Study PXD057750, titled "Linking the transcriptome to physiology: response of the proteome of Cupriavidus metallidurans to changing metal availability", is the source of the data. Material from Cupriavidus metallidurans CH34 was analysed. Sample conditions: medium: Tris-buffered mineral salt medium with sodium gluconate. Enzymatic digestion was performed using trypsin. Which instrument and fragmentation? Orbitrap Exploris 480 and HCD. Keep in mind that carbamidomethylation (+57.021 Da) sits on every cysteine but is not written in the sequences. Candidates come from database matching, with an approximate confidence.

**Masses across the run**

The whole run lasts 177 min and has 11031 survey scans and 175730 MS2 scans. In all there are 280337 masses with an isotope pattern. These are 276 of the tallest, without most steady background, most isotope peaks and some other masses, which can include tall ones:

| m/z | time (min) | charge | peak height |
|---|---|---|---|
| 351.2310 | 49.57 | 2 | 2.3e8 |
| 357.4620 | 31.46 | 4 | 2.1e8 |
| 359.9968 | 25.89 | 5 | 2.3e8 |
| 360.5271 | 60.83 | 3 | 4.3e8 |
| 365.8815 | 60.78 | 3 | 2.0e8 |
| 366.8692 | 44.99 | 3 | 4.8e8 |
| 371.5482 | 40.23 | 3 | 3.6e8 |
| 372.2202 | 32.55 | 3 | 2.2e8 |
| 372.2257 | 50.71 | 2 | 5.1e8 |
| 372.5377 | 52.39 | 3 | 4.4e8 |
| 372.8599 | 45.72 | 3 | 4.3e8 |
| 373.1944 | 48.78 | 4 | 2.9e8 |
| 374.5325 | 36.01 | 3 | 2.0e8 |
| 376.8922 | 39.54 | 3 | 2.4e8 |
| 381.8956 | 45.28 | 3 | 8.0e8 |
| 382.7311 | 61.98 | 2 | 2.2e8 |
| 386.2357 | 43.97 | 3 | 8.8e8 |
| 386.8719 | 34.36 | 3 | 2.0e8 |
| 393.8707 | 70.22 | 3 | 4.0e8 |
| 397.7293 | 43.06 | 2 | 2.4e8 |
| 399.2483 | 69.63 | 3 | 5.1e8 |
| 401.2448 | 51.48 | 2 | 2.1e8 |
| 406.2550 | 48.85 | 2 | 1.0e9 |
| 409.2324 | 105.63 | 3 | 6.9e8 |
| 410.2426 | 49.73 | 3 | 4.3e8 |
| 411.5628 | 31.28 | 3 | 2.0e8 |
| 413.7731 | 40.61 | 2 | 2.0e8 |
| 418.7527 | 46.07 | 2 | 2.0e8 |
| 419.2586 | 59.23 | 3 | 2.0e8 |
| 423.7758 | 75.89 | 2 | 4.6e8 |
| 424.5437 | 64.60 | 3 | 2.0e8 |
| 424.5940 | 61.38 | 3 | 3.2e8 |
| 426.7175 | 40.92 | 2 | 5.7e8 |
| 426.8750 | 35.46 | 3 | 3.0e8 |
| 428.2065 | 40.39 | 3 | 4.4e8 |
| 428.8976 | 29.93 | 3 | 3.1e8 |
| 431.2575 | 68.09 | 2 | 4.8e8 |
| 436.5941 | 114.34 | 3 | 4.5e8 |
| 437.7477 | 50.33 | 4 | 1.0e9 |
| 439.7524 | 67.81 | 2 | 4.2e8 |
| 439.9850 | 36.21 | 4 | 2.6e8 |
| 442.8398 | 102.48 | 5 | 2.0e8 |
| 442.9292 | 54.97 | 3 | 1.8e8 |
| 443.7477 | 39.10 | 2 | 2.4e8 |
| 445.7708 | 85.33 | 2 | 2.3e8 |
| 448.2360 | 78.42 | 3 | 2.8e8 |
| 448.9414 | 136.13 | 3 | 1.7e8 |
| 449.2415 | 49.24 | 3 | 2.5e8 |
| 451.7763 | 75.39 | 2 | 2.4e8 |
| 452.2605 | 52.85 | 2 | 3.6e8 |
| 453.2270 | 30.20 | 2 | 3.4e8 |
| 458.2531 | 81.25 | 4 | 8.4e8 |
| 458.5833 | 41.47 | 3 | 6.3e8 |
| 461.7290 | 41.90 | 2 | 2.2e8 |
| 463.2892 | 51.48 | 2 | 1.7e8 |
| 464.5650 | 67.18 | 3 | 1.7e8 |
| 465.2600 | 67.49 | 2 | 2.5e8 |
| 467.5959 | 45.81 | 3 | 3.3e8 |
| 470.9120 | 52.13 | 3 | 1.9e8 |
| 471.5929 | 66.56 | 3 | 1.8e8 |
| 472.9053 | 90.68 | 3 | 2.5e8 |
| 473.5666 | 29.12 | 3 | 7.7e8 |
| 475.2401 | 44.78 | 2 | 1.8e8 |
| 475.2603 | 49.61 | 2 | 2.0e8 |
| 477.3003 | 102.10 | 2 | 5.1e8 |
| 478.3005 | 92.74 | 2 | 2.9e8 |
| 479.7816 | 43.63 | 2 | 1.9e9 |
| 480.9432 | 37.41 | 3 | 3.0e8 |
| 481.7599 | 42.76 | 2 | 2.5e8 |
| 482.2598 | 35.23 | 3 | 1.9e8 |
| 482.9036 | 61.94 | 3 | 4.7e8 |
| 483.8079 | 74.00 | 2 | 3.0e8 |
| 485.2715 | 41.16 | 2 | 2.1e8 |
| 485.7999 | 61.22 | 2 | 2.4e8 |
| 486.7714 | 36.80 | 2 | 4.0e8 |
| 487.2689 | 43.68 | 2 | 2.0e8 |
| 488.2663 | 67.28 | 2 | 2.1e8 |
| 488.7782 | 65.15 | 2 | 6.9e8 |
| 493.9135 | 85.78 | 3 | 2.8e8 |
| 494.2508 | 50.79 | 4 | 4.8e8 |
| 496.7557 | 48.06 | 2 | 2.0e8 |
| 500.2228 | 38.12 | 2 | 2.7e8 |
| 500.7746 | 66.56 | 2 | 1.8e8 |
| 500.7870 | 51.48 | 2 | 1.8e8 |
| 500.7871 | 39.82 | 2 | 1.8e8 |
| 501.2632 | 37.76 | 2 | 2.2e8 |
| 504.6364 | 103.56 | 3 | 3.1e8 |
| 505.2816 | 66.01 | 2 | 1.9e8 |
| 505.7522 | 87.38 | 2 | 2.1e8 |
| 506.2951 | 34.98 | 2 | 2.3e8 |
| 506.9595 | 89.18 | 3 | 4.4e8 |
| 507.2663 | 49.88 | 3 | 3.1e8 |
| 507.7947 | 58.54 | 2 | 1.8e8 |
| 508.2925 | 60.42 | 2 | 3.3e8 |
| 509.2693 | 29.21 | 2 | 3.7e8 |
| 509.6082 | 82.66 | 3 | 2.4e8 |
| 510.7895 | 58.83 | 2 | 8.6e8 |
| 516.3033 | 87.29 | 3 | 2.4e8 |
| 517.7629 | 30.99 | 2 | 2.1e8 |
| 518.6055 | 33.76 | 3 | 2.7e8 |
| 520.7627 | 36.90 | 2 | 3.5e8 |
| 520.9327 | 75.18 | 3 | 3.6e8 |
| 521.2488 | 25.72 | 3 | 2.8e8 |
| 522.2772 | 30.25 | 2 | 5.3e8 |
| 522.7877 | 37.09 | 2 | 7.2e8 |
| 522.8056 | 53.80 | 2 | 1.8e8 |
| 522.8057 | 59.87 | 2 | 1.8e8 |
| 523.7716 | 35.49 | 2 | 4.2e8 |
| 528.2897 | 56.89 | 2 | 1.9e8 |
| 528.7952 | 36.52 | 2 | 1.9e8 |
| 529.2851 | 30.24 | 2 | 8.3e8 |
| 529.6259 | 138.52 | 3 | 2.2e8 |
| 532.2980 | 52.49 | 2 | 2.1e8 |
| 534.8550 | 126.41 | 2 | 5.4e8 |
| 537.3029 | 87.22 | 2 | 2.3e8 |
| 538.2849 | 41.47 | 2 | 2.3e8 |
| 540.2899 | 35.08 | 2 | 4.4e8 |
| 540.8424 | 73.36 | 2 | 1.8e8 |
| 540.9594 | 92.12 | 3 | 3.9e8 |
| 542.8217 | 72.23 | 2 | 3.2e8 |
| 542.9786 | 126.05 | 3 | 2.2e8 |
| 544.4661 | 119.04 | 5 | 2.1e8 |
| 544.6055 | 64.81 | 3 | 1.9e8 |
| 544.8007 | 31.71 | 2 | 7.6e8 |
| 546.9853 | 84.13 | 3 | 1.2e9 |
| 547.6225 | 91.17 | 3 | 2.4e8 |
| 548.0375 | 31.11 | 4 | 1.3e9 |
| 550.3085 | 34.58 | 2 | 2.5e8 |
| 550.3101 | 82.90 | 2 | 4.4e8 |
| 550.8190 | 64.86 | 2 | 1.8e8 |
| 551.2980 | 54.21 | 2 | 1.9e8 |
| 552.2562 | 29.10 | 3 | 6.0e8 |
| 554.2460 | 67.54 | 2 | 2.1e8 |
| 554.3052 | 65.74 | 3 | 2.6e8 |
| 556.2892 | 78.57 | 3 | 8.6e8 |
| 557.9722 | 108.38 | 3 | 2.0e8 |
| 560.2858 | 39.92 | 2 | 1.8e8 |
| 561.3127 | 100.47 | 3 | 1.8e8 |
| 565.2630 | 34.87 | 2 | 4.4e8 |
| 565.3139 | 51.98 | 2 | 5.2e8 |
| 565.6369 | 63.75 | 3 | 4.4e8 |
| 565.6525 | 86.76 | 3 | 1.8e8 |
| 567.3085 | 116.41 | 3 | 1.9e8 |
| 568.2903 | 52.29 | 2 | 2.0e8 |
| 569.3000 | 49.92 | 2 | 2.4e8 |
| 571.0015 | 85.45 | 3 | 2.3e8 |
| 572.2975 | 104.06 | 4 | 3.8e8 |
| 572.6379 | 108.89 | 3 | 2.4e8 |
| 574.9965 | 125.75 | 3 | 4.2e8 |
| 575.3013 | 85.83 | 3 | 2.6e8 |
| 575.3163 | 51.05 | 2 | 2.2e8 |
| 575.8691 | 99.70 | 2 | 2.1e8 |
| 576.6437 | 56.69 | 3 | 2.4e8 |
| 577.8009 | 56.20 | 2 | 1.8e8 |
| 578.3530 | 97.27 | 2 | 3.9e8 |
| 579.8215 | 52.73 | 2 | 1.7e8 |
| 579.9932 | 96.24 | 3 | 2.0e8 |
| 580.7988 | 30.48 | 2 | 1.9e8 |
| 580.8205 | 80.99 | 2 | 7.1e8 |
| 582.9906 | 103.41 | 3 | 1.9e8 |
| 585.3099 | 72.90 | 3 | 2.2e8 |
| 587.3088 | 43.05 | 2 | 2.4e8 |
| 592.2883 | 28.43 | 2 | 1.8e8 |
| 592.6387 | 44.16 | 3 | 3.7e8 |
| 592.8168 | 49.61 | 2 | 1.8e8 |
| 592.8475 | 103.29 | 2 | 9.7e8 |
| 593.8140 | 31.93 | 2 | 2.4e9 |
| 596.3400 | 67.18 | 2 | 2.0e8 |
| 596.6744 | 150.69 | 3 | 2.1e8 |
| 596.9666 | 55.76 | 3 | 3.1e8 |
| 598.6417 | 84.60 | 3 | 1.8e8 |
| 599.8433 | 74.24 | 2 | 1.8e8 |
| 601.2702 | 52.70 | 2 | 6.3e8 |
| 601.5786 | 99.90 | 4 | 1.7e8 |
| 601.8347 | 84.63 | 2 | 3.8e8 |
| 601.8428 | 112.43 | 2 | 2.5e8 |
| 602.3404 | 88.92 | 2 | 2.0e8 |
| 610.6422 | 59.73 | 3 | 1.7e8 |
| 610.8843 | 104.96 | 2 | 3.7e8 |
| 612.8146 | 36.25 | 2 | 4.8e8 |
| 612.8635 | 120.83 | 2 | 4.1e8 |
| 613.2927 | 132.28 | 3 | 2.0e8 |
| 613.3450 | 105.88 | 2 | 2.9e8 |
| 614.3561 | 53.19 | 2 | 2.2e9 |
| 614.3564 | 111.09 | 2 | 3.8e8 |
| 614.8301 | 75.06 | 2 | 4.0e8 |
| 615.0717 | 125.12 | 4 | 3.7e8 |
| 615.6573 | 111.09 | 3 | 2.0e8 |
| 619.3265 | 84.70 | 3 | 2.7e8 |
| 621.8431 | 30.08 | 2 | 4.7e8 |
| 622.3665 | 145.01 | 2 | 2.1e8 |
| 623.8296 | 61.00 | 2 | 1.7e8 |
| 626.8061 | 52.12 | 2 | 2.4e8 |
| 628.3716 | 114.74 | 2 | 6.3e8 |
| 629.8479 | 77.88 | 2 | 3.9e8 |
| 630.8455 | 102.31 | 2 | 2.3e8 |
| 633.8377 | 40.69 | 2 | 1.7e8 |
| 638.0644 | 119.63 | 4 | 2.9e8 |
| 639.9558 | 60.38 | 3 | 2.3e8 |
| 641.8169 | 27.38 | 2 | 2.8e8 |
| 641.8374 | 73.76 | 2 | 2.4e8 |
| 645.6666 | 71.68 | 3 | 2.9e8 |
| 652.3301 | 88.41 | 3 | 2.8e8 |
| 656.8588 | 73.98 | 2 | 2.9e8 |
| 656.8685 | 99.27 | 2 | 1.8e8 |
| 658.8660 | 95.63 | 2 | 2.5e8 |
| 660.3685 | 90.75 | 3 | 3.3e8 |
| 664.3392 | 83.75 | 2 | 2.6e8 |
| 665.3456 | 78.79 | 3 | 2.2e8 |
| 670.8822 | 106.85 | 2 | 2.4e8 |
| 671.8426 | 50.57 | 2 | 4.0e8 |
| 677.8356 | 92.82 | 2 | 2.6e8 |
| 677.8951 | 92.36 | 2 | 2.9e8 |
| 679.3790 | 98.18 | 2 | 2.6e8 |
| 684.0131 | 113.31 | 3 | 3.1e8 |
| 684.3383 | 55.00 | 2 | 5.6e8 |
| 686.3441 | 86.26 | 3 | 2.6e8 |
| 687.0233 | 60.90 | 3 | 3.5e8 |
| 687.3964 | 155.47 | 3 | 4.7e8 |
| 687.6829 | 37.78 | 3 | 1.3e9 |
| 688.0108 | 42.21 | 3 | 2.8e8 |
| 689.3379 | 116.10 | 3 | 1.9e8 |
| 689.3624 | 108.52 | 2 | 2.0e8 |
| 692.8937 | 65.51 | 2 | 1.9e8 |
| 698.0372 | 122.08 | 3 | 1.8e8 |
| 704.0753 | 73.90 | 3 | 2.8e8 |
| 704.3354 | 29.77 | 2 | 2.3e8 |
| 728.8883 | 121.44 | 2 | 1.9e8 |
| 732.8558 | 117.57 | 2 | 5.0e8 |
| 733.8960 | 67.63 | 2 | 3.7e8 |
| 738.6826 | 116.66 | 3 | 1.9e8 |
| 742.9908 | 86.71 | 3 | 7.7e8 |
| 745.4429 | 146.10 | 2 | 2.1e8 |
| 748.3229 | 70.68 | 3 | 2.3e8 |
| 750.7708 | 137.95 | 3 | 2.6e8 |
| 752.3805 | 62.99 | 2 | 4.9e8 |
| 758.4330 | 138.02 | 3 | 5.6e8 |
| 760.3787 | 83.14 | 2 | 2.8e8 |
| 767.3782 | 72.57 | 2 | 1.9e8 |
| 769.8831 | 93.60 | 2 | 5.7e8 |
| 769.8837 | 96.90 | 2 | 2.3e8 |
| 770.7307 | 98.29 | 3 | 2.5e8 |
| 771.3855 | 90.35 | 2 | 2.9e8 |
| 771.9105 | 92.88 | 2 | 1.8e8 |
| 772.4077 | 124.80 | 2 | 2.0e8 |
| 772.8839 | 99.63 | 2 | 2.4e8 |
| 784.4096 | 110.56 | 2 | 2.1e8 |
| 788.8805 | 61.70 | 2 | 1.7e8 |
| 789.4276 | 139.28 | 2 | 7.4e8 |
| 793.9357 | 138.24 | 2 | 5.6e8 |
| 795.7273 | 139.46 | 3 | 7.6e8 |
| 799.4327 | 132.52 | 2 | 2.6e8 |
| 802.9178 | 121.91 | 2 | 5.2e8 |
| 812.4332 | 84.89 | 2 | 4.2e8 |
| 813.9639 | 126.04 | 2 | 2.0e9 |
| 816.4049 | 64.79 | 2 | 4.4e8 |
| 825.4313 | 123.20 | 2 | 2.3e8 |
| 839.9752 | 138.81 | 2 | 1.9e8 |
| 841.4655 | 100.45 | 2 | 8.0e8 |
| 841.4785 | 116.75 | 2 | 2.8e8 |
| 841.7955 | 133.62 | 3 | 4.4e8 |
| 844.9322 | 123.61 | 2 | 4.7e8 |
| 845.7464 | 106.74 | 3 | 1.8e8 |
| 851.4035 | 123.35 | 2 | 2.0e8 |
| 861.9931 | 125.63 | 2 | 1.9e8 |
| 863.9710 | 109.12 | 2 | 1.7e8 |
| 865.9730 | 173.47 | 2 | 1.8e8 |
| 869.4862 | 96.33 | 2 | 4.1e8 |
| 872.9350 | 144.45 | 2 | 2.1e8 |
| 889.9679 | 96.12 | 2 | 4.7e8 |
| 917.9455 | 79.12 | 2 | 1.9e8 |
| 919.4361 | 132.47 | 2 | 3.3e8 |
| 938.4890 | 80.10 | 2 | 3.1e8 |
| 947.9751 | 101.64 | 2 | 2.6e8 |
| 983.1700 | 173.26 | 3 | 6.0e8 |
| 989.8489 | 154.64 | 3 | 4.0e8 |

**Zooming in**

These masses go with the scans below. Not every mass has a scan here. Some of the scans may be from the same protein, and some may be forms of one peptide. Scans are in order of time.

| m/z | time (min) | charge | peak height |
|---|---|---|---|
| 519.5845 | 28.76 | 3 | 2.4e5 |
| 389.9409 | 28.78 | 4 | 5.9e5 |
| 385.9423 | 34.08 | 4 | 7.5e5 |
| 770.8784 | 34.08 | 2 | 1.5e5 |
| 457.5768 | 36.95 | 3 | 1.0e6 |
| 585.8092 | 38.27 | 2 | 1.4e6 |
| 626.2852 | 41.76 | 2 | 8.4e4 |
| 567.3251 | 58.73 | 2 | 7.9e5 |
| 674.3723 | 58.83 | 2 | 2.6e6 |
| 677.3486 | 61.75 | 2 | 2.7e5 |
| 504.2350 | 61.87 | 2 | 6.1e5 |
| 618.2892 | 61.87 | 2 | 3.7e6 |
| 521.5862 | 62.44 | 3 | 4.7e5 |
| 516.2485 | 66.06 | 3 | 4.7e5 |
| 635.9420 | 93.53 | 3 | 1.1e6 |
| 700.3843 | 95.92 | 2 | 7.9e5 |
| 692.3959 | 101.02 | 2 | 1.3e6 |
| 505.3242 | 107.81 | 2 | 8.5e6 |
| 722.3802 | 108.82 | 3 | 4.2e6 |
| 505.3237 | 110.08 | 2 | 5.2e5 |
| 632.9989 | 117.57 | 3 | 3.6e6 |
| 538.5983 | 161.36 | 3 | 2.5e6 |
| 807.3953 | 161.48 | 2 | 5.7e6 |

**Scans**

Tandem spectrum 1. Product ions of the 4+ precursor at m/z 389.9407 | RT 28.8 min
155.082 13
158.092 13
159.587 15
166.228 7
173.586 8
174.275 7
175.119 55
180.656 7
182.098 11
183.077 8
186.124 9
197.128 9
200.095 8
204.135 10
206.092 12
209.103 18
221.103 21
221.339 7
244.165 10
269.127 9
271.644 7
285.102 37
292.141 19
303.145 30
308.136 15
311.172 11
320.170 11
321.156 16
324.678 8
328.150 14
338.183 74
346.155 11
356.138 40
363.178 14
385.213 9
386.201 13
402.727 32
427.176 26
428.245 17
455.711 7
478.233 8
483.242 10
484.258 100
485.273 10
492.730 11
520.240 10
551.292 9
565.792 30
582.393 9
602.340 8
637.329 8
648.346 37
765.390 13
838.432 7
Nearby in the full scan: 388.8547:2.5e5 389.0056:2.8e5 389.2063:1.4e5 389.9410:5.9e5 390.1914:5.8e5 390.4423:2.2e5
Ion assignments:
155.082 → int(PG)
158.092 → y1-NH3
175.119 → y1
209.103 → int(HA)
221.103 → b2-CH4SO
285.102 → b2
292.141 → b3-CH4SO
311.172 → int(PGGV)
320.170 → y2-H2O
321.156 → y2-NH3
324.678 → y6 2+
338.183 → y2
356.138 → b3
363.178 → b4-CH4SO
402.727 → y7 2+
427.176 → b4
484.258 → y8 2+
551.292 → y5
565.792 → y9 2+
648.346 → y6
Call: M(+15.99)HAAYYRPGGVYR (99%)
Protein: NADH-quinone oxidoreductase subunit D (nuoD, Q1LPW0)

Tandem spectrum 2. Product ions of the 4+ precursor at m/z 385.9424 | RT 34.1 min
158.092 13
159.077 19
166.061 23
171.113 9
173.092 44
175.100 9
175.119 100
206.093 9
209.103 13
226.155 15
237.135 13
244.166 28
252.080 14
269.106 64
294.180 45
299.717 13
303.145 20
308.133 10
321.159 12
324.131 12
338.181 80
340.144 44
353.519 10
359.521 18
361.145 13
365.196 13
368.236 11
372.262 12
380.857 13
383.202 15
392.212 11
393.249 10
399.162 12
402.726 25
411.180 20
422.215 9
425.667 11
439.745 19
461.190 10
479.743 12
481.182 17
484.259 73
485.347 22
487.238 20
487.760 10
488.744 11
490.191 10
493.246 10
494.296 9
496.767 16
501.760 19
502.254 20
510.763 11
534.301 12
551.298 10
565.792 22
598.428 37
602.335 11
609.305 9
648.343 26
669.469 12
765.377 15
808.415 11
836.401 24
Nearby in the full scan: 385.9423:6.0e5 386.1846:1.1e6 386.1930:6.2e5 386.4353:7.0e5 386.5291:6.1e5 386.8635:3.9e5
Compared with scan 1, this peptide measures about 15.99 Da lighter. The peaks in common include that scan's y1, y2, y5, y6, y7 2+, y8 2+ and y9 2+. Moved by the same mass: that scan's b2 to 269.106, b3 to 340.144, b4 to 411.180.
Ion assignments:
158.092 → y1-NH3
175.119 → y1
206.093 → b4 2+
269.106 → b2
321.159 → y2-NH3
338.181 → y2
340.144 → b3
402.726 → y7 2+
411.180 → b4
484.259 → y8 2+
551.298 → y5
565.792 → y9 2+
648.343 → y6
Call: MHAAYYRPGGVYR (99%)
Protein: NADH-quinone oxidoreductase subunit D (nuoD, Q1LPW0)

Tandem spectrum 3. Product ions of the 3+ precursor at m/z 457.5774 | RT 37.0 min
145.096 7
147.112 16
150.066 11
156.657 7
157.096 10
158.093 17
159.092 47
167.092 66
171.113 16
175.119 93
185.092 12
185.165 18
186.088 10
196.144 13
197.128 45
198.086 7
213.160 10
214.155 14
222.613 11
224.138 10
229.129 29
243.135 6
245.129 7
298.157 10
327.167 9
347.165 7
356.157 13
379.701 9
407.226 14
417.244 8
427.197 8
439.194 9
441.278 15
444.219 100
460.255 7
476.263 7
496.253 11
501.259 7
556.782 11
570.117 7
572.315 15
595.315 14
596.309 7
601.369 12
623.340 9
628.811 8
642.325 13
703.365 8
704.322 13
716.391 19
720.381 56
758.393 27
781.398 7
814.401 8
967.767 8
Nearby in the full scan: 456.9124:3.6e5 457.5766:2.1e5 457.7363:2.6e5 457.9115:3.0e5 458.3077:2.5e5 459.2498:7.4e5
Ion assignments:
157.096 → int(GV)
158.093 → y1-NH3
159.092 → imm W
175.119 → y1
214.155 → a2
222.613 → y4 2+
224.138 → b2-H2O
347.165 → y3
379.701 → y6 2+
427.197 → y4-NH3
444.219 → y4
496.253 → b5-H2O
501.259 → y9 2+
556.782 → y10-NH3 2+
572.315 → y5
595.315 → b6-H2O
596.309 → b6-NH3
758.393 → y6
781.398 → b7-H2O
Call: QIQSGVWKPGDR (99%)
Protein: Histidine utilization repressor (hutC, Q1LJE7)

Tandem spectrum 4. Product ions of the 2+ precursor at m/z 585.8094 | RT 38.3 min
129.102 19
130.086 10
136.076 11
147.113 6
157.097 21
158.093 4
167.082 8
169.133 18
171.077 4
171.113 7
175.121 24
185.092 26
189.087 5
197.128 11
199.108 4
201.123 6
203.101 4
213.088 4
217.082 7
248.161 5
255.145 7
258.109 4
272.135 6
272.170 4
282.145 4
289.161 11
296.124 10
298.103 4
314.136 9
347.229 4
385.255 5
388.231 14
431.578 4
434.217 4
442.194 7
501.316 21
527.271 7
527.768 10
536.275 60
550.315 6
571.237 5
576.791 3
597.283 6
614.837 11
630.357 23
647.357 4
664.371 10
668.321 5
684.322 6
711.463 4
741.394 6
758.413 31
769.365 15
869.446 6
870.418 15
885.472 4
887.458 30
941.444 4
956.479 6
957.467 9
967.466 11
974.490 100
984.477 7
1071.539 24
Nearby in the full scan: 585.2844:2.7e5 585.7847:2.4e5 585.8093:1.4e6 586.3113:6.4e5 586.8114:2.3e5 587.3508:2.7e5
Ion assignments:
157.097 → int(PS-CO)
158.093 → y1-NH3
167.082 → int(PS-H2O)
169.133 → a2
175.121 → y1
185.092 → int(PS)
189.087 → int(SE-CO)
197.128 → b2
217.082 → int(SE)
258.109 → int(EQ)
272.135 → y2-NH3
289.161 → y2
296.124 → int(PSE-H2O)
314.136 → int(PSE)
388.231 → y3
442.194 → int(PSEQ)
501.316 → y4
527.271 → y9-H2O 2+
536.275 → y9 2+
571.237 → int(PSEQE)
630.357 → y5
684.322 → int(PSEQEL)
741.394 → y6-NH3
758.413 → y6
869.446 → y7-H2O
887.458 → y7
956.479 → y8-H2O
957.467 → y8-NH3
974.490 → y8
1071.539 → y9
Call: VPSEQELVNR (99%)
Protein: Histidine utilization repressor (hutC, Q1LJE7)
Apparently also in the isolation window: TTPTTAYGAMR (2+, m/z 585.28): b2 203.101, y4 434.217, y5 597.283, y6 668.321, y7 769.365, y8 870.418, y9 967.466

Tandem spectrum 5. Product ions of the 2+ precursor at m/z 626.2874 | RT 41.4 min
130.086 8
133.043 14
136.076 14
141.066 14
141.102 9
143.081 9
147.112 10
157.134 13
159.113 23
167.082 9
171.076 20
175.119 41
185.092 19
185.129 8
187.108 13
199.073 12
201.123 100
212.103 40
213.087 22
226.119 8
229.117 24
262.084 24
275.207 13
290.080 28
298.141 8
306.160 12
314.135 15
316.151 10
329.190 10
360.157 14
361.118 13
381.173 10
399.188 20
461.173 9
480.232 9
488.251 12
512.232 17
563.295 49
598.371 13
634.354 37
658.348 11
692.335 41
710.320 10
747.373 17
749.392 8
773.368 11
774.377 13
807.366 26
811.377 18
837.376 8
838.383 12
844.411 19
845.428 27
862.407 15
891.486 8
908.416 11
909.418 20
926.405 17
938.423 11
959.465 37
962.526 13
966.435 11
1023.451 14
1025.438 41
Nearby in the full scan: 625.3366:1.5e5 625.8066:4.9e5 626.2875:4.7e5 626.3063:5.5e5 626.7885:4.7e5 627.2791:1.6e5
Ion assignments:
136.076 → imm Y
175.119 → y1
201.123 → a2
229.117 → b2
314.135 → int(PDT)
461.173 → int(PDTM(+15.99))
480.232 → y8-CH4SO 2+
512.232 → y8 2+
563.295 → y4
710.320 → y5
811.377 → y6
862.407 → y7-CH4SO
926.405 → y7
1023.451 → y8
Call: DLPDTM(+15.99)PQYR (99%)
Protein: NADH-quinone oxidoreductase subunit D (nuoD, Q1LPW0)

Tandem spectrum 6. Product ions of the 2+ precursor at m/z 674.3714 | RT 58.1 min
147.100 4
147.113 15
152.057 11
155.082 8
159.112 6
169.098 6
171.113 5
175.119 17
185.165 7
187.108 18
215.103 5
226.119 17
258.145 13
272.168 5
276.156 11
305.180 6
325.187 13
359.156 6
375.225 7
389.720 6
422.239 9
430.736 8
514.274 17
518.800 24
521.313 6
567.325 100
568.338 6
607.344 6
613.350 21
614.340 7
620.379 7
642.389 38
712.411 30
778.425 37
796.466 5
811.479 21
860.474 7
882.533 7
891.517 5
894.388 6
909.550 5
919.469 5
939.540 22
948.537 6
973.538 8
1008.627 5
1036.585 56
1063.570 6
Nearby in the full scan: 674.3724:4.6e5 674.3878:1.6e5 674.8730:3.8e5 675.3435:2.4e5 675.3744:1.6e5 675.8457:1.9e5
Ion assignments:
155.082 → int(PG)
169.098 → int(PA)
171.113 → int(AV)
175.119 → y1
187.108 → a2
215.103 → b2
226.119 → int(PGA)
325.187 → int(PGAV)
422.239 → int(PPGAV)
514.274 → y5
518.800 → y11 2+
521.313 → int(PPGAVV)
567.325 → y12 2+
712.411 → y7
811.479 → y8
939.540 → y10
1036.585 → y11
Call: DVPPGAVVVGNPAR (99%)
Protein: Acetyl transferase protein (Rmet_1168, Q1LP72)

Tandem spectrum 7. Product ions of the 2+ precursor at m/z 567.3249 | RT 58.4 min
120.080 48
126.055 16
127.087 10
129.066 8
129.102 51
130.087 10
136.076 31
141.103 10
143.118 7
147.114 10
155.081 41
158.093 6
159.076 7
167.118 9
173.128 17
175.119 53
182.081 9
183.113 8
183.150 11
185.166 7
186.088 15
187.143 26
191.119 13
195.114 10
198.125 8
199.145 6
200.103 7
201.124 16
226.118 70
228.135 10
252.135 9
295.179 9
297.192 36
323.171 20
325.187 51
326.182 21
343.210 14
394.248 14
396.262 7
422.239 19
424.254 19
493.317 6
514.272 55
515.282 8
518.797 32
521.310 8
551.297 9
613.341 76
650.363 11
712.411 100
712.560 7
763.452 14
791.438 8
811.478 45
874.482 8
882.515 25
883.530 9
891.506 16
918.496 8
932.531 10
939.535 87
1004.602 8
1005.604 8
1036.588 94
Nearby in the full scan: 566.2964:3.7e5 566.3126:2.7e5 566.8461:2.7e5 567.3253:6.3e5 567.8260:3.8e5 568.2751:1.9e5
Relative to scan 6, this peptide measures about 214.09 Da lighter. The peaks in common include scan 6's y1, y5, y7, y8, y10, y11 and y11 2+.
Ion assignments:
127.087 → int(PG-CO)
129.066 → int(GA)
155.081 → int(PG)
158.093 → y1-NH3
167.118 → a2
175.119 → y1
195.114 → b2
199.145 → int(VV)
226.118 → int(PGA)
228.135 → int(GAV)
252.135 → b3
323.171 → b4
325.187 → int(PGAV)
326.182 → y3-NH3
343.210 → y3
394.248 → a5
422.239 → b5
424.254 → int(PGAVV)
514.272 → y5
518.797 → y11 2+
521.310 → b6
613.341 → y6
712.411 → y7
791.438 → b9
811.478 → y8
882.515 → y9
939.535 → y10
1036.588 → y11
Call: PPGAVVVGNPAR (99%)
Protein: Acetyl transferase protein (Rmet_1168, Q1LP72)

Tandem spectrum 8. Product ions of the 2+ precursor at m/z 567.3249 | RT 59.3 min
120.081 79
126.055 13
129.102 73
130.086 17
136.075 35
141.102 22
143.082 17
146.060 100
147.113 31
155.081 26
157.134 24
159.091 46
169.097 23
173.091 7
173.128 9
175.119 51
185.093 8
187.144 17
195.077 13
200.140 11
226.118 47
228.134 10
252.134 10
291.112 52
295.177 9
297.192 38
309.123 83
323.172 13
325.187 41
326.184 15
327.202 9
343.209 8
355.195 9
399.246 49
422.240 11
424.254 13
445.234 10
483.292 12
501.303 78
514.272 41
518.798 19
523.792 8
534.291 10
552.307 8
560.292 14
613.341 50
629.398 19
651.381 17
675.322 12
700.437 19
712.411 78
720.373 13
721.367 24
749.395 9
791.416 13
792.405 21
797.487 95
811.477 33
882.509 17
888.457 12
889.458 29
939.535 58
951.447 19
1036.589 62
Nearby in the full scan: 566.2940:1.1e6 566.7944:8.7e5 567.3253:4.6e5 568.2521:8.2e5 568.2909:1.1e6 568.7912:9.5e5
The same precursor as scan 7. Shared peaks include that scan's y5, y6, y7, y8, y9, y10, y11 and y11 2+.
Ion assignments:
175.119 → y1
226.118 → int(PGA)
228.134 → int(GAV)
252.134 → b3
295.177 → a4
323.172 → b4
325.187 → int(PGAV)
326.184 → y3-NH3
327.202 → int(GAVV)
343.209 → y3
422.240 → b5
424.254 → int(PGAVV)
514.272 → y5
518.798 → y11 2+
613.341 → y6
712.411 → y7
811.477 → y8
882.509 → y9
939.535 → y10
1036.589 → y11
Call: PPGAVVVGNPAR (99%)
Protein: Acetyl transferase protein (Rmet_1168, Q1LP72)

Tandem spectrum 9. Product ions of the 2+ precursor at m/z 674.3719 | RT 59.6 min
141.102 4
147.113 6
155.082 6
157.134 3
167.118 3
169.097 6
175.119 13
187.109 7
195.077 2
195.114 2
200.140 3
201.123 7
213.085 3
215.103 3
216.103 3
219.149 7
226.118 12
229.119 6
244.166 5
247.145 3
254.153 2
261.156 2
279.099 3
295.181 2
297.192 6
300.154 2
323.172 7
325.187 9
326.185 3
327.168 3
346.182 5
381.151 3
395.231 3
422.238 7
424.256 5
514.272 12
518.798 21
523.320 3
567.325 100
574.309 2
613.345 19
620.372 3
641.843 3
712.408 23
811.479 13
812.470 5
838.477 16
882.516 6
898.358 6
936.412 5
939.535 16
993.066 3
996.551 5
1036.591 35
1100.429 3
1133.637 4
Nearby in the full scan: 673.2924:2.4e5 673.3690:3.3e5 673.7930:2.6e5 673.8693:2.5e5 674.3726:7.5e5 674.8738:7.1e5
The same precursor as scan 6, but 2 min later. Recurring here: scan 6's y1, y5, y7, y8, y10, y11, y11 2+ and y12 2+.
Ion assignments:
141.102 → int(PA-CO)
155.082 → int(PG)
167.118 → int(PP-CO)
169.097 → int(PA)
175.119 → y1
187.109 → a2
195.114 → int(PP)
215.103 → b2
226.118 → int(PGA)
323.172 → int(PPGA)
325.187 → int(PGAV)
326.185 → y3-NH3
422.238 → int(PPGAV)
424.256 → int(PGAVV)
514.272 → y5
518.798 → y11 2+
523.320 → int(PGAVVV)
567.325 → y12 2+
613.345 → y6
712.408 → y7
811.479 → y8
882.516 → y9
939.535 → y10
1036.591 → y11
1133.637 → y12
Call: DVPPGAVVVGNPAR (99%)
Protein: Acetyl transferase protein (Rmet_1168, Q1LP72)

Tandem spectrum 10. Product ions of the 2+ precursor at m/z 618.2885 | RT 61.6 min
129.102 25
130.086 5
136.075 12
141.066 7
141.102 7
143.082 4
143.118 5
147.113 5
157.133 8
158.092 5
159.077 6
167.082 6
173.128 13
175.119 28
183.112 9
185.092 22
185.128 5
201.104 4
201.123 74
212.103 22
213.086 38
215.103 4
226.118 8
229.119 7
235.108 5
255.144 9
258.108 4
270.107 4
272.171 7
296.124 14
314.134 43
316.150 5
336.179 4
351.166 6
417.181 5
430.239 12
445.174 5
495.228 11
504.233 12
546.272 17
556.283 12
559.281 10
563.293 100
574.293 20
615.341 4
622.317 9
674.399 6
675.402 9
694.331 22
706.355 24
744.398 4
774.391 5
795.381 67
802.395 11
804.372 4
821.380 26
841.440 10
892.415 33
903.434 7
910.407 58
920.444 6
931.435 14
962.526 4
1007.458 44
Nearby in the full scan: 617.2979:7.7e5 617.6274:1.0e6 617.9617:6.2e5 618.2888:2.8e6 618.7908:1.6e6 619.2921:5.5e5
Compared with scan 5, the neutral mass is about 16.00 Da lighter. Recurring here: that scan's b2, y1 and y4. Moved by the same mass, divided by the ion's charge: scan 5's y5 to 694.331, y6 to 795.381, y7 to 910.407, y8 to 1007.458, y8 2+ to 504.233.
Ion assignments:
136.075 → imm Y
158.092 → y1-NH3
175.119 → y1
185.092 → int(PD-CO)
201.123 → a2
213.086 → int(PD)
226.118 → int(PQ)
229.119 → b2
296.124 → int(PDT-H2O)
314.134 → int(PDT)
445.174 → int(PDTM)
495.228 → y8-H2O 2+
504.233 → y8 2+
546.272 → y4-NH3
563.293 → y4
694.331 → y5
795.381 → y6
910.407 → y7
1007.458 → y8
Call: DLPDTMPQYR (99%)
Protein: NADH-quinone oxidoreductase subunit D (nuoD, Q1LPW0)

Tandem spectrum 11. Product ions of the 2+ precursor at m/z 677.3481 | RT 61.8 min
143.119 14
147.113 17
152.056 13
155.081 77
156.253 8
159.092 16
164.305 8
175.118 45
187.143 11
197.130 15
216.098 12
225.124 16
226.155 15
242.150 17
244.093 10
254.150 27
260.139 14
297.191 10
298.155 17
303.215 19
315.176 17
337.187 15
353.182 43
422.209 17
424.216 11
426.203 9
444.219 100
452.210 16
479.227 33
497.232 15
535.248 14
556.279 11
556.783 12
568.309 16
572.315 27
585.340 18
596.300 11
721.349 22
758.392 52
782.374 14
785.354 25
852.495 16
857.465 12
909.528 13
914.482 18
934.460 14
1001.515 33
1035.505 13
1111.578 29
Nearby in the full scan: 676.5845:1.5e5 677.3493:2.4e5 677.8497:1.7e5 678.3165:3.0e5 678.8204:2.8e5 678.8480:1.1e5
Compared with scan 3, the neutral mass is about 17.03 Da lighter. The peaks in common include scan 3's y1, y4, y5 and y6.
Ion assignments:
155.081 → int(PG)
159.092 → imm W
175.118 → y1
197.130 → a2
216.098 → int(QS)
225.124 → b2
226.155 → int(KP)
242.150 → int(IQ)
353.182 → b3
422.209 → b4-H2O
426.203 → y4-H2O
444.219 → y4
479.227 → b5-H2O
497.232 → b5
556.279 → y10-H2O 2+
556.783 → y10-NH3 2+
568.309 → a6
572.315 → y5
596.300 → b6
758.392 → y6
782.374 → b7
857.465 → y7
914.482 → y8
1001.515 → y9
1111.578 → y10-H2O
Call: (-17.03)-QIQSGVWKPGDR (99%)
Protein: Histidine utilization repressor (hutC, Q1LJE7)

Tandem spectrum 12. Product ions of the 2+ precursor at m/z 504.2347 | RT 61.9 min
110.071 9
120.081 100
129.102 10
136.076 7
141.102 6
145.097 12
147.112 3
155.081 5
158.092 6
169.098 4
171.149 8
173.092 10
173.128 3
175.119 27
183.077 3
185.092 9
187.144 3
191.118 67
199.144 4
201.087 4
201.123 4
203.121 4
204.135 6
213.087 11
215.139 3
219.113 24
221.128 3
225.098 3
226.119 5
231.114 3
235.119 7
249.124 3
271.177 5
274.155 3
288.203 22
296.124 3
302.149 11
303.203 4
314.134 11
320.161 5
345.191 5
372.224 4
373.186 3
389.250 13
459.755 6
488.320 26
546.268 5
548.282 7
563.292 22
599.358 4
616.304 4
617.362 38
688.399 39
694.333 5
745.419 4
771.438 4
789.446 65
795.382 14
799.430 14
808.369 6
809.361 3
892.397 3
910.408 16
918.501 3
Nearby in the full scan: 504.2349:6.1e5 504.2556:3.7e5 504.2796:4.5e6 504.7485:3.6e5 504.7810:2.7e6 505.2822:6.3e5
Relative to scan 10, the neutral mass is about 228.11 Da lighter. The two peak together, so the shorter may have broken off the longer in the ion source. Shared peaks include scan 10's y1, y4, y5, y6 and y7.
Ion assignments:
136.076 → imm Y
158.092 → y1-NH3
175.119 → y1
185.092 → a2
213.087 → b2
296.124 → b3-H2O
314.134 → b3
546.268 → y4-NH3
563.292 → y4
694.333 → y5
795.382 → y6
892.397 → y7-H2O
910.408 → y7
Call: PDTMPQYR (99%)
Protein: NADH-quinone oxidoreductase subunit D (nuoD, Q1LPW0)

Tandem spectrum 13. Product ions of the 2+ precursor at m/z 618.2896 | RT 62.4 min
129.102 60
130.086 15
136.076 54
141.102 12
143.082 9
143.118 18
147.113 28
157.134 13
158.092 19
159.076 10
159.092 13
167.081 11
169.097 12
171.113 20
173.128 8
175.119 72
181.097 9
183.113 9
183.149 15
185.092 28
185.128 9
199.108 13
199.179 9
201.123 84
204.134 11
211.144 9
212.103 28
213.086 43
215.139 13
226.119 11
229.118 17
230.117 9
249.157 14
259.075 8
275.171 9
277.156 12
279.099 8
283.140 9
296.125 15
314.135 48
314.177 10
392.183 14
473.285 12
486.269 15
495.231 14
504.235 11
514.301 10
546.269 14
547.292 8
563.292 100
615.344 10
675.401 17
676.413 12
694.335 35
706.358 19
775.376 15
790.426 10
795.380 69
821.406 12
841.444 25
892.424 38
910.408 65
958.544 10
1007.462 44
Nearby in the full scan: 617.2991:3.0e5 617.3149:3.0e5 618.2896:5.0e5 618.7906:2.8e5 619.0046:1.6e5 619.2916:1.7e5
Same precursor as scan 10. Recurring here: scan 10's b2, y1, y4, y5, y6, y7, y8 and y8 2+.
Ion assignments:
136.076 → imm Y
158.092 → y1-NH3
175.119 → y1
183.149 → int(LP-CO)
185.092 → int(PD-CO)
201.123 → a2
211.144 → int(LP)
213.086 → int(PD)
226.119 → int(PQ)
229.118 → b2
296.125 → int(PDT-H2O)
314.135 → int(PDT)
495.231 → y8-H2O 2+
504.235 → y8 2+
546.269 → y4-NH3
563.292 → y4
694.335 → y5
795.380 → y6
910.408 → y7
1007.462 → y8
Call: DLPDTMPQYR (99%)
Protein: NADH-quinone oxidoreductase subunit D (nuoD, Q1LPW0)

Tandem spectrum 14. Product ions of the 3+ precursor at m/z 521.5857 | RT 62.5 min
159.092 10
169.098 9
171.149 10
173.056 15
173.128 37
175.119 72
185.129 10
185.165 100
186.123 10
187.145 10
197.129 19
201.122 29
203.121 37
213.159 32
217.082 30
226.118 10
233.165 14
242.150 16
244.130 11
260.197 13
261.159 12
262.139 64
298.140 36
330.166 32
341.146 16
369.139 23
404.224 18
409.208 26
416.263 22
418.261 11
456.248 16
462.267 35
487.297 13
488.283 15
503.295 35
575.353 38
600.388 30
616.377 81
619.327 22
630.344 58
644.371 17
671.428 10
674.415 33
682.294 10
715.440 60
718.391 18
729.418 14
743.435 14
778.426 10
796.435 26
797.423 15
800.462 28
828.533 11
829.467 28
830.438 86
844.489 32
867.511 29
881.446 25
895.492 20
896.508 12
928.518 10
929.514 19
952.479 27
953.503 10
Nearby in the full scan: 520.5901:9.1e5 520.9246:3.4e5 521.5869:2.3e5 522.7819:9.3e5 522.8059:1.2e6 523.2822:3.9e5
Ion assignments:
175.119 → y1
203.121 → a2
488.283 → y4
619.327 → y5
682.294 → b6
718.391 → y6
881.446 → y7
952.479 → y8
Call: MVNEHAYVMAIER (80%)
Protein: NADH-quinone oxidoreductase subunit D (nuoD, Q1LPW0), if the peptide is right

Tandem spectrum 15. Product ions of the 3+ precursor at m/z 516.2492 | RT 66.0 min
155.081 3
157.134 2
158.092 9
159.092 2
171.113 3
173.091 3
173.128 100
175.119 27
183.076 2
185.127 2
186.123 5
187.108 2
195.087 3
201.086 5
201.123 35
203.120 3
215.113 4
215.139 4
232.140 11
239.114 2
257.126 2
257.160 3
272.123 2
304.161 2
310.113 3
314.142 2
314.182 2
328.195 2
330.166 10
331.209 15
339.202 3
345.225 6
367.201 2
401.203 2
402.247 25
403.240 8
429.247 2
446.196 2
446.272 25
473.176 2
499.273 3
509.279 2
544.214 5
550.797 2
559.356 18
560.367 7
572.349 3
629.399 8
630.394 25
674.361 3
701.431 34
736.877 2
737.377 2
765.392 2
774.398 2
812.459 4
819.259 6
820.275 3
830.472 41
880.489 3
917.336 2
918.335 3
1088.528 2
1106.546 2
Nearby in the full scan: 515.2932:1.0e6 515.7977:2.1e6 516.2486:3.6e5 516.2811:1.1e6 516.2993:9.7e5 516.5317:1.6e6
Ion assignments:
158.092 → y1-NH3
175.119 → y1
195.087 → b2
304.161 → y2
310.113 → b3
473.176 → b4
544.214 → b5
629.399 → y5
918.335 → b8
Call: GHDYACDVILVER (90%)
Protein: Histidine utilization repressor (hutC, Q1LJE7)
Apparently also in the isolation window: SLEAAITAVR (2+, m/z 515.80): b2 201.123, b3 330.166, y3 345.225, b4 401.203, y4 446.272, y5 559.356, y6 630.394, y7 701.431, y8 830.472

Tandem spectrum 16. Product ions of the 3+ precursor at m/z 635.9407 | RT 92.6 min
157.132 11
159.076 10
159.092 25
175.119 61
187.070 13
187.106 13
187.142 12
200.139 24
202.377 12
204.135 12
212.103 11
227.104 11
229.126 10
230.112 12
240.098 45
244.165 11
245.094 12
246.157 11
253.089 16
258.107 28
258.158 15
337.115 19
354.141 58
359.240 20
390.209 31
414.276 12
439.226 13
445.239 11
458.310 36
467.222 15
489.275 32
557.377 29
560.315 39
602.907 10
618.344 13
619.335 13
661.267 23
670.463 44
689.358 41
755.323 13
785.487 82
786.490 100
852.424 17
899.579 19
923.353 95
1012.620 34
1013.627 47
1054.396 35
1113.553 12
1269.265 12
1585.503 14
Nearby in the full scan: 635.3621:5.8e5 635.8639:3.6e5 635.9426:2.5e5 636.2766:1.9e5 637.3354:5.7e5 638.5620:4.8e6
Ion assignments:
175.119 → y1
229.126 → y2-NH3
246.157 → y2
258.158 → a2
390.209 → y4
489.275 → y5
560.315 → y6
661.267 → b5
689.358 → y7
852.424 → y8
923.353 → b7
1054.396 → b8
Call: EREDMFDMYEAVSGAR (99%)
Protein: NADH-quinone oxidoreductase subunit D (nuoD, Q1LPW0)
Apparently also in the isolation window: EQNIDLVVLAR (2+, m/z 635.36): b2 258.107, y3 359.240, y4 458.310, y5 557.377, y6 670.463, y7 785.487, y9 1012.620

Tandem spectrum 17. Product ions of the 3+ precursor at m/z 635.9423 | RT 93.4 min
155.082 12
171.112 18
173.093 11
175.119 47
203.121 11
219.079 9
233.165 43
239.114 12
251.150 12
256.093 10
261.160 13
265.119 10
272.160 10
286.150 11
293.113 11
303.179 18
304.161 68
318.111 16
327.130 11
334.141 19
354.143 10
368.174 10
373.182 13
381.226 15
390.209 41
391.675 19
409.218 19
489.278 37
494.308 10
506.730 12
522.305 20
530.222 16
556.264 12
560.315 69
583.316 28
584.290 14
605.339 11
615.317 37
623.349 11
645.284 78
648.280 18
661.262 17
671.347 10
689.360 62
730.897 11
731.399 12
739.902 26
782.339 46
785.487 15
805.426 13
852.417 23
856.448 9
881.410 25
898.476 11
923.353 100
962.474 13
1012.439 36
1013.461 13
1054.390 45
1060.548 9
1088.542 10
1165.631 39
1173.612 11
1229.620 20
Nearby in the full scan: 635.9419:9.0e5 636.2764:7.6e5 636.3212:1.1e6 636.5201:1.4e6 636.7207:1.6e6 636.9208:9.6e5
Same precursor as scan 16. The peaks in common include scan 16's b7, b8, y1, y4, y5, y6, y7 and y8.
Ion assignments:
175.119 → y1
286.150 → b2
303.179 → y3
373.182 → y4-NH3
390.209 → y4
489.278 → y5
530.222 → b4
560.315 → y6
661.262 → b5
671.347 → y7-H2O
689.360 → y7
852.417 → y8
923.353 → b7
1054.390 → b8
Call: EREDMFDMYEAVSGAR (99%)
Protein: NADH-quinone oxidoreductase subunit D (nuoD, Q1LPW0)
Apparently also in the isolation window: GLTHLTVATTRPETMLGDTAVMVHPEDER (5+, m/z 636.32): b2 171.112, b3 272.160, y2 304.161, b4 409.218, b5 522.305, b6 623.349, y5 645.284, y6 782.339, y7 881.410

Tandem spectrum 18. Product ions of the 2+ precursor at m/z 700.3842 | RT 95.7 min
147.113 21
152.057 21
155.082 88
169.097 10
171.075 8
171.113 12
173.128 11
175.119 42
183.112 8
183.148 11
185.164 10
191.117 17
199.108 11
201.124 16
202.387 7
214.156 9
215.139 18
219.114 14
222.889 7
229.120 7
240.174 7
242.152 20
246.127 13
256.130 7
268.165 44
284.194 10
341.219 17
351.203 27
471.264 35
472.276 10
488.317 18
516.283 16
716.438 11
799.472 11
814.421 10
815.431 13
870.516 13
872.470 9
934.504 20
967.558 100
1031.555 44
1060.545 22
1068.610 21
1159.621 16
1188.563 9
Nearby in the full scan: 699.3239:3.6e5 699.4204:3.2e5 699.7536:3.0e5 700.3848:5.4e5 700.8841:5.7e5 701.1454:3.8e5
Ion assignments: no ion series assigned
Call: no confident match

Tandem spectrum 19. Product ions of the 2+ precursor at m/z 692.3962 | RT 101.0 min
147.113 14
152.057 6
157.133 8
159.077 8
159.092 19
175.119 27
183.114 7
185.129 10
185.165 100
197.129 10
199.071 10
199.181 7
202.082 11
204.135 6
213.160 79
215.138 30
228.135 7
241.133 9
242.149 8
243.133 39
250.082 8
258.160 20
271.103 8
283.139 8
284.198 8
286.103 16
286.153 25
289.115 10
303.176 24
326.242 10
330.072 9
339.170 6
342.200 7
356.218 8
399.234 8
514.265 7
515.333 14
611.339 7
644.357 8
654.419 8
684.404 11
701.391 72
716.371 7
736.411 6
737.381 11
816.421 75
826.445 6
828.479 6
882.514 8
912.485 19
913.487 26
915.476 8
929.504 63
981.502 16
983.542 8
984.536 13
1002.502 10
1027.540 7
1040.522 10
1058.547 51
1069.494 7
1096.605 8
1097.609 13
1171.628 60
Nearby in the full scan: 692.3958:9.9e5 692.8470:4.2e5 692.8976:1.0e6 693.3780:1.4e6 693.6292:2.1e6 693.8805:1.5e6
Ion assignments:
175.119 → y1
185.165 → a2
213.160 → b2
215.138 → int(LE-CO)
242.149 → int(IQ)
243.133 → int(LE)
286.153 → y2-NH3
303.176 → y2
326.242 → b3
342.200 → int(VLE)
356.218 → int(LEL)
399.234 → y3-NH3
515.333 → y4
701.391 → y6
816.421 → y7
912.485 → y8-NH3
929.504 → y8
1058.547 → y9
1171.628 → y10
Call: LVLELDGEVIQR (99%)
Protein: NADH-quinone oxidoreductase subunit D (nuoD, Q1LPW0)

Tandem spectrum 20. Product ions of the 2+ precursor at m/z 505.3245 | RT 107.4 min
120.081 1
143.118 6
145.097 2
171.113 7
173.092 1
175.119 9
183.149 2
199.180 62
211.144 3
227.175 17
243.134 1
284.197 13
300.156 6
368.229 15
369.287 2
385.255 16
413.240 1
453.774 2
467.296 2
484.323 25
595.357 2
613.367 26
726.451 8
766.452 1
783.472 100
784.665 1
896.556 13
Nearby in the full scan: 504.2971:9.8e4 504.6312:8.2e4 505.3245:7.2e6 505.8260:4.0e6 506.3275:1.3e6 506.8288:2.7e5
Ion assignments:
143.118 → int(LG-CO)
171.113 → int(LG)
175.119 → y1
183.149 → int(PI-CO)
199.180 → a2
211.144 → int(PI)
227.175 → b2
243.134 → int(LE)
284.197 → b3
300.156 → int(GLE)
368.229 → y3-NH3
385.255 → y3
413.240 → int(LGLE)
467.296 → y4-NH3
484.323 → y4
595.357 → y5-H2O
613.367 → y5
726.451 → y6
766.452 → y7-NH3
783.472 → y7
896.556 → y8
Call: LLGLEVPIR (99%)
Protein: NADH-quinone oxidoreductase subunit D (nuoD, Q1LPW0)

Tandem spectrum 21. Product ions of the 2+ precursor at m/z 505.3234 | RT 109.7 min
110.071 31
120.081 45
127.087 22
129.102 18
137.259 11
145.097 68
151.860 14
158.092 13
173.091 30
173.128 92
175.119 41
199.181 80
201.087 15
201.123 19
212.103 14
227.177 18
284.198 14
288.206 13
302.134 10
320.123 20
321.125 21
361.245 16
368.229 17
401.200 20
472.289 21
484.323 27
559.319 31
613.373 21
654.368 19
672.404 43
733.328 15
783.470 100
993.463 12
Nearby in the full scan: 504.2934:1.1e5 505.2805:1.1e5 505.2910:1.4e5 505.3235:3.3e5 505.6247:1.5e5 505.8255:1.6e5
The same precursor as scan 20, but 2 min later. The peaks in common include scan 20's b2, b3, y1, y4, y5 and y7.
Ion assignments:
158.092 → y1-NH3
175.119 → y1
199.181 → a2
227.177 → b2
284.198 → b3
288.206 → y2
368.229 → y3-NH3
484.323 → y4
613.373 → y5
783.470 → y7
Call: LLGLEVPIR (99%)
Protein: NADH-quinone oxidoreductase subunit D (nuoD, Q1LPW0)

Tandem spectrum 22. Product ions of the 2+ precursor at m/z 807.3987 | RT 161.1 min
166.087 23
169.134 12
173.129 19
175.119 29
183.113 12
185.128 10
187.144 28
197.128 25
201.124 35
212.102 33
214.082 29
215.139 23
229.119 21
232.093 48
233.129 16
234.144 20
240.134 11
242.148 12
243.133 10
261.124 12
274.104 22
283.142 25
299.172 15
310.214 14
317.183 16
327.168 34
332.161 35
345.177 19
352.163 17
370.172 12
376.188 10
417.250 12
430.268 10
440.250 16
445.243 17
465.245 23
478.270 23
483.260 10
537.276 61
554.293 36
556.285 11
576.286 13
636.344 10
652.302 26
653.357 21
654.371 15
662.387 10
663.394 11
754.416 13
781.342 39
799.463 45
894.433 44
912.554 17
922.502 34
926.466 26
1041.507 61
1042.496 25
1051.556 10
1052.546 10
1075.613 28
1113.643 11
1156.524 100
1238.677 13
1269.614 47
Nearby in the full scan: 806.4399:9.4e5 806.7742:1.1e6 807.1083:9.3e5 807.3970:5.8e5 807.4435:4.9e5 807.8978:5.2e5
Ion assignments:
175.119 → y1
214.082 → b3-H2O
232.093 → b3
317.183 → a4
327.168 → b4-H2O
345.177 → b4
376.188 → int(LDF)
440.250 → b5-H2O
537.276 → y4
652.302 → y5
781.342 → y6
894.433 → y7
1041.507 → y8
1156.524 → y9
1269.614 → y10
Call: SGSLLDFIEDFTNR (90%)
Protein: NADH-quinone oxidoreductase subunit D (nuoD, Q1LPW0)
Apparently also in the isolation window: NPASLAVTGDLLTIEPYAIMLSK (3+, m/z 806.44): b2 212.102, y2 234.144, b3 283.142, b4 370.172, y4 478.270, b6 554.293, b7 653.357, y6 662.387, y8 922.502

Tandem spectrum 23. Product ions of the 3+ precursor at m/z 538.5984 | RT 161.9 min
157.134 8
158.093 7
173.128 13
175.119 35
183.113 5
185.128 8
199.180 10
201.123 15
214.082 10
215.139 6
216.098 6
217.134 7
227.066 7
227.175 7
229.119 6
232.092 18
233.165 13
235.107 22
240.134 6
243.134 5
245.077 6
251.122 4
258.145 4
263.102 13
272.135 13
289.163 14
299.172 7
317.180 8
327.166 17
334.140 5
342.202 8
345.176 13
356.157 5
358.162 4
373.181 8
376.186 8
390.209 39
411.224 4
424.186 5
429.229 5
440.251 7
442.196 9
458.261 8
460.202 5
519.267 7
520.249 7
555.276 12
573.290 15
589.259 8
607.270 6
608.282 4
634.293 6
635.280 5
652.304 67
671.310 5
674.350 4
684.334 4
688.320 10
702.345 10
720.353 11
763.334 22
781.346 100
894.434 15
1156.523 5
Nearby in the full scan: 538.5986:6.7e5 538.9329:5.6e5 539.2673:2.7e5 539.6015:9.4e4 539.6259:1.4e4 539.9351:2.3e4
The same neutral mass as scan 22, in a different charge state. The peaks in common include scan 22's b3, b4, y1, y5, y6, y7 and y9.
Ion assignments:
158.093 → y1-NH3
173.128 → int(SL-CO)
175.119 → y1
183.113 → int(SL-H2O)
199.180 → int(LL-CO)
201.123 → int(SL)
214.082 → b3-H2O
215.139 → int(IE-CO)
216.098 → int(TN)
227.066 → int(ED-H2O)
227.175 → int(LL)
229.119 → int(LD)
232.092 → b3
235.107 → int(DF-CO)
240.134 → int(GSL-H2O)
243.134 → int(IE)
245.077 → int(ED)
258.145 → int(GSL)
263.102 → int(DF)
272.135 → y2-NH3
289.163 → y2
317.180 → a4
327.166 → b4-H2O
342.202 → int(LLD)
345.176 → b4
358.162 → int(IED)
373.181 → y3-NH3
376.186 → int(LDF)
390.209 → y3
440.251 → b5-H2O
458.261 → b5
519.267 → y4-H2O
520.249 → y4-NH3
555.276 → b6-H2O
573.290 → b6
634.293 → y5-H2O
635.280 → y5-NH3
652.304 → y5
702.345 → b7-H2O
720.353 → b7
763.334 → y6-H2O
781.346 → y6
894.434 → y7
1156.523 → y9
Call: SGSLLDFIEDFTNR (99%)
Protein: NADH-quinone oxidoreductase subunit D (nuoD, Q1LPW0)

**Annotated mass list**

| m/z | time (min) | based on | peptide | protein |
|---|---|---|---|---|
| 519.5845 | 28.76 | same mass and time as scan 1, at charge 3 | M(+15.99)HAAYYRPGGVYR | nuoD |
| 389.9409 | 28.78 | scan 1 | M(+15.99)HAAYYRPGGVYR | nuoD |
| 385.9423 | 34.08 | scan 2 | MHAAYYRPGGVYR | nuoD |
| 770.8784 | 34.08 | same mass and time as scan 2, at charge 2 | MHAAYYRPGGVYR | nuoD |
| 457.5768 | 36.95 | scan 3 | QIQSGVWKPGDR | hutC |
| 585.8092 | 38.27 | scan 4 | VPSEQELVNR | hutC |
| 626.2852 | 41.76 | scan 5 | DLPDTM(+15.99)PQYR | nuoD |
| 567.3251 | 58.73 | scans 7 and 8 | PPGAVVVGNPAR | Acetyl transferase protein (Q1LP72) |
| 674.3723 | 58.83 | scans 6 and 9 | DVPPGAVVVGNPAR | Acetyl transferase protein (Q1LP72) |
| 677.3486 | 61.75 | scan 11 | (-17.03)-QIQSGVWKPGDR | hutC |
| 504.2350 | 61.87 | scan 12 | PDTMPQYR | nuoD |
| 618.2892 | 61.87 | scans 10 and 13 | DLPDTMPQYR | nuoD |
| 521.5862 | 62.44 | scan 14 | MVNEHAYVMAIER (uncertain) | nuoD, if the peptide is right |
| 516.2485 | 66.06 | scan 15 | GHDYACDVILVER | hutC |
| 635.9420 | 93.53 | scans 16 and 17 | EREDMFDMYEAVSGAR | nuoD |
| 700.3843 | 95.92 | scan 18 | no label | - |
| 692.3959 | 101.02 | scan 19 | LVLELDGEVIQR | nuoD |
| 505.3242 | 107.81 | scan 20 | LLGLEVPIR | nuoD |
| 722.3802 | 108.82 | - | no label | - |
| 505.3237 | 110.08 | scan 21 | LLGLEVPIR | nuoD |
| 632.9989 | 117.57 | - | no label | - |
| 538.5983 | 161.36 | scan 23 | SGSLLDFIEDFTNR | nuoD |
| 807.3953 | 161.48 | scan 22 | SGSLLDFIEDFTNR | nuoD |

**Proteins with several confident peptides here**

- Scans 1, 2, 5, 10, 12, 13, 16, 17, 19, 20, 21, 22 and 23: 7 peptides of NADH-quinone oxidoreductase subunit D (nuoD, Q1LPW0). These scans cover residues 24-35, 85-93, 133-171 and 189-202 of its 417 residues. Scan 14 may belong here too.
- Scans 3, 4, 11 and 15: 3 peptides of Histidine utilization repressor (hutC, Q1LJE7). These scans cover residues 31-52 and 106-118 of its 255 residues.
- Scans 6, 7, 8 and 9: 2 peptides of Acetyl transferase protein (Rmet_1168, Q1LP72). These scans cover residues 201-214 of its 217 residues.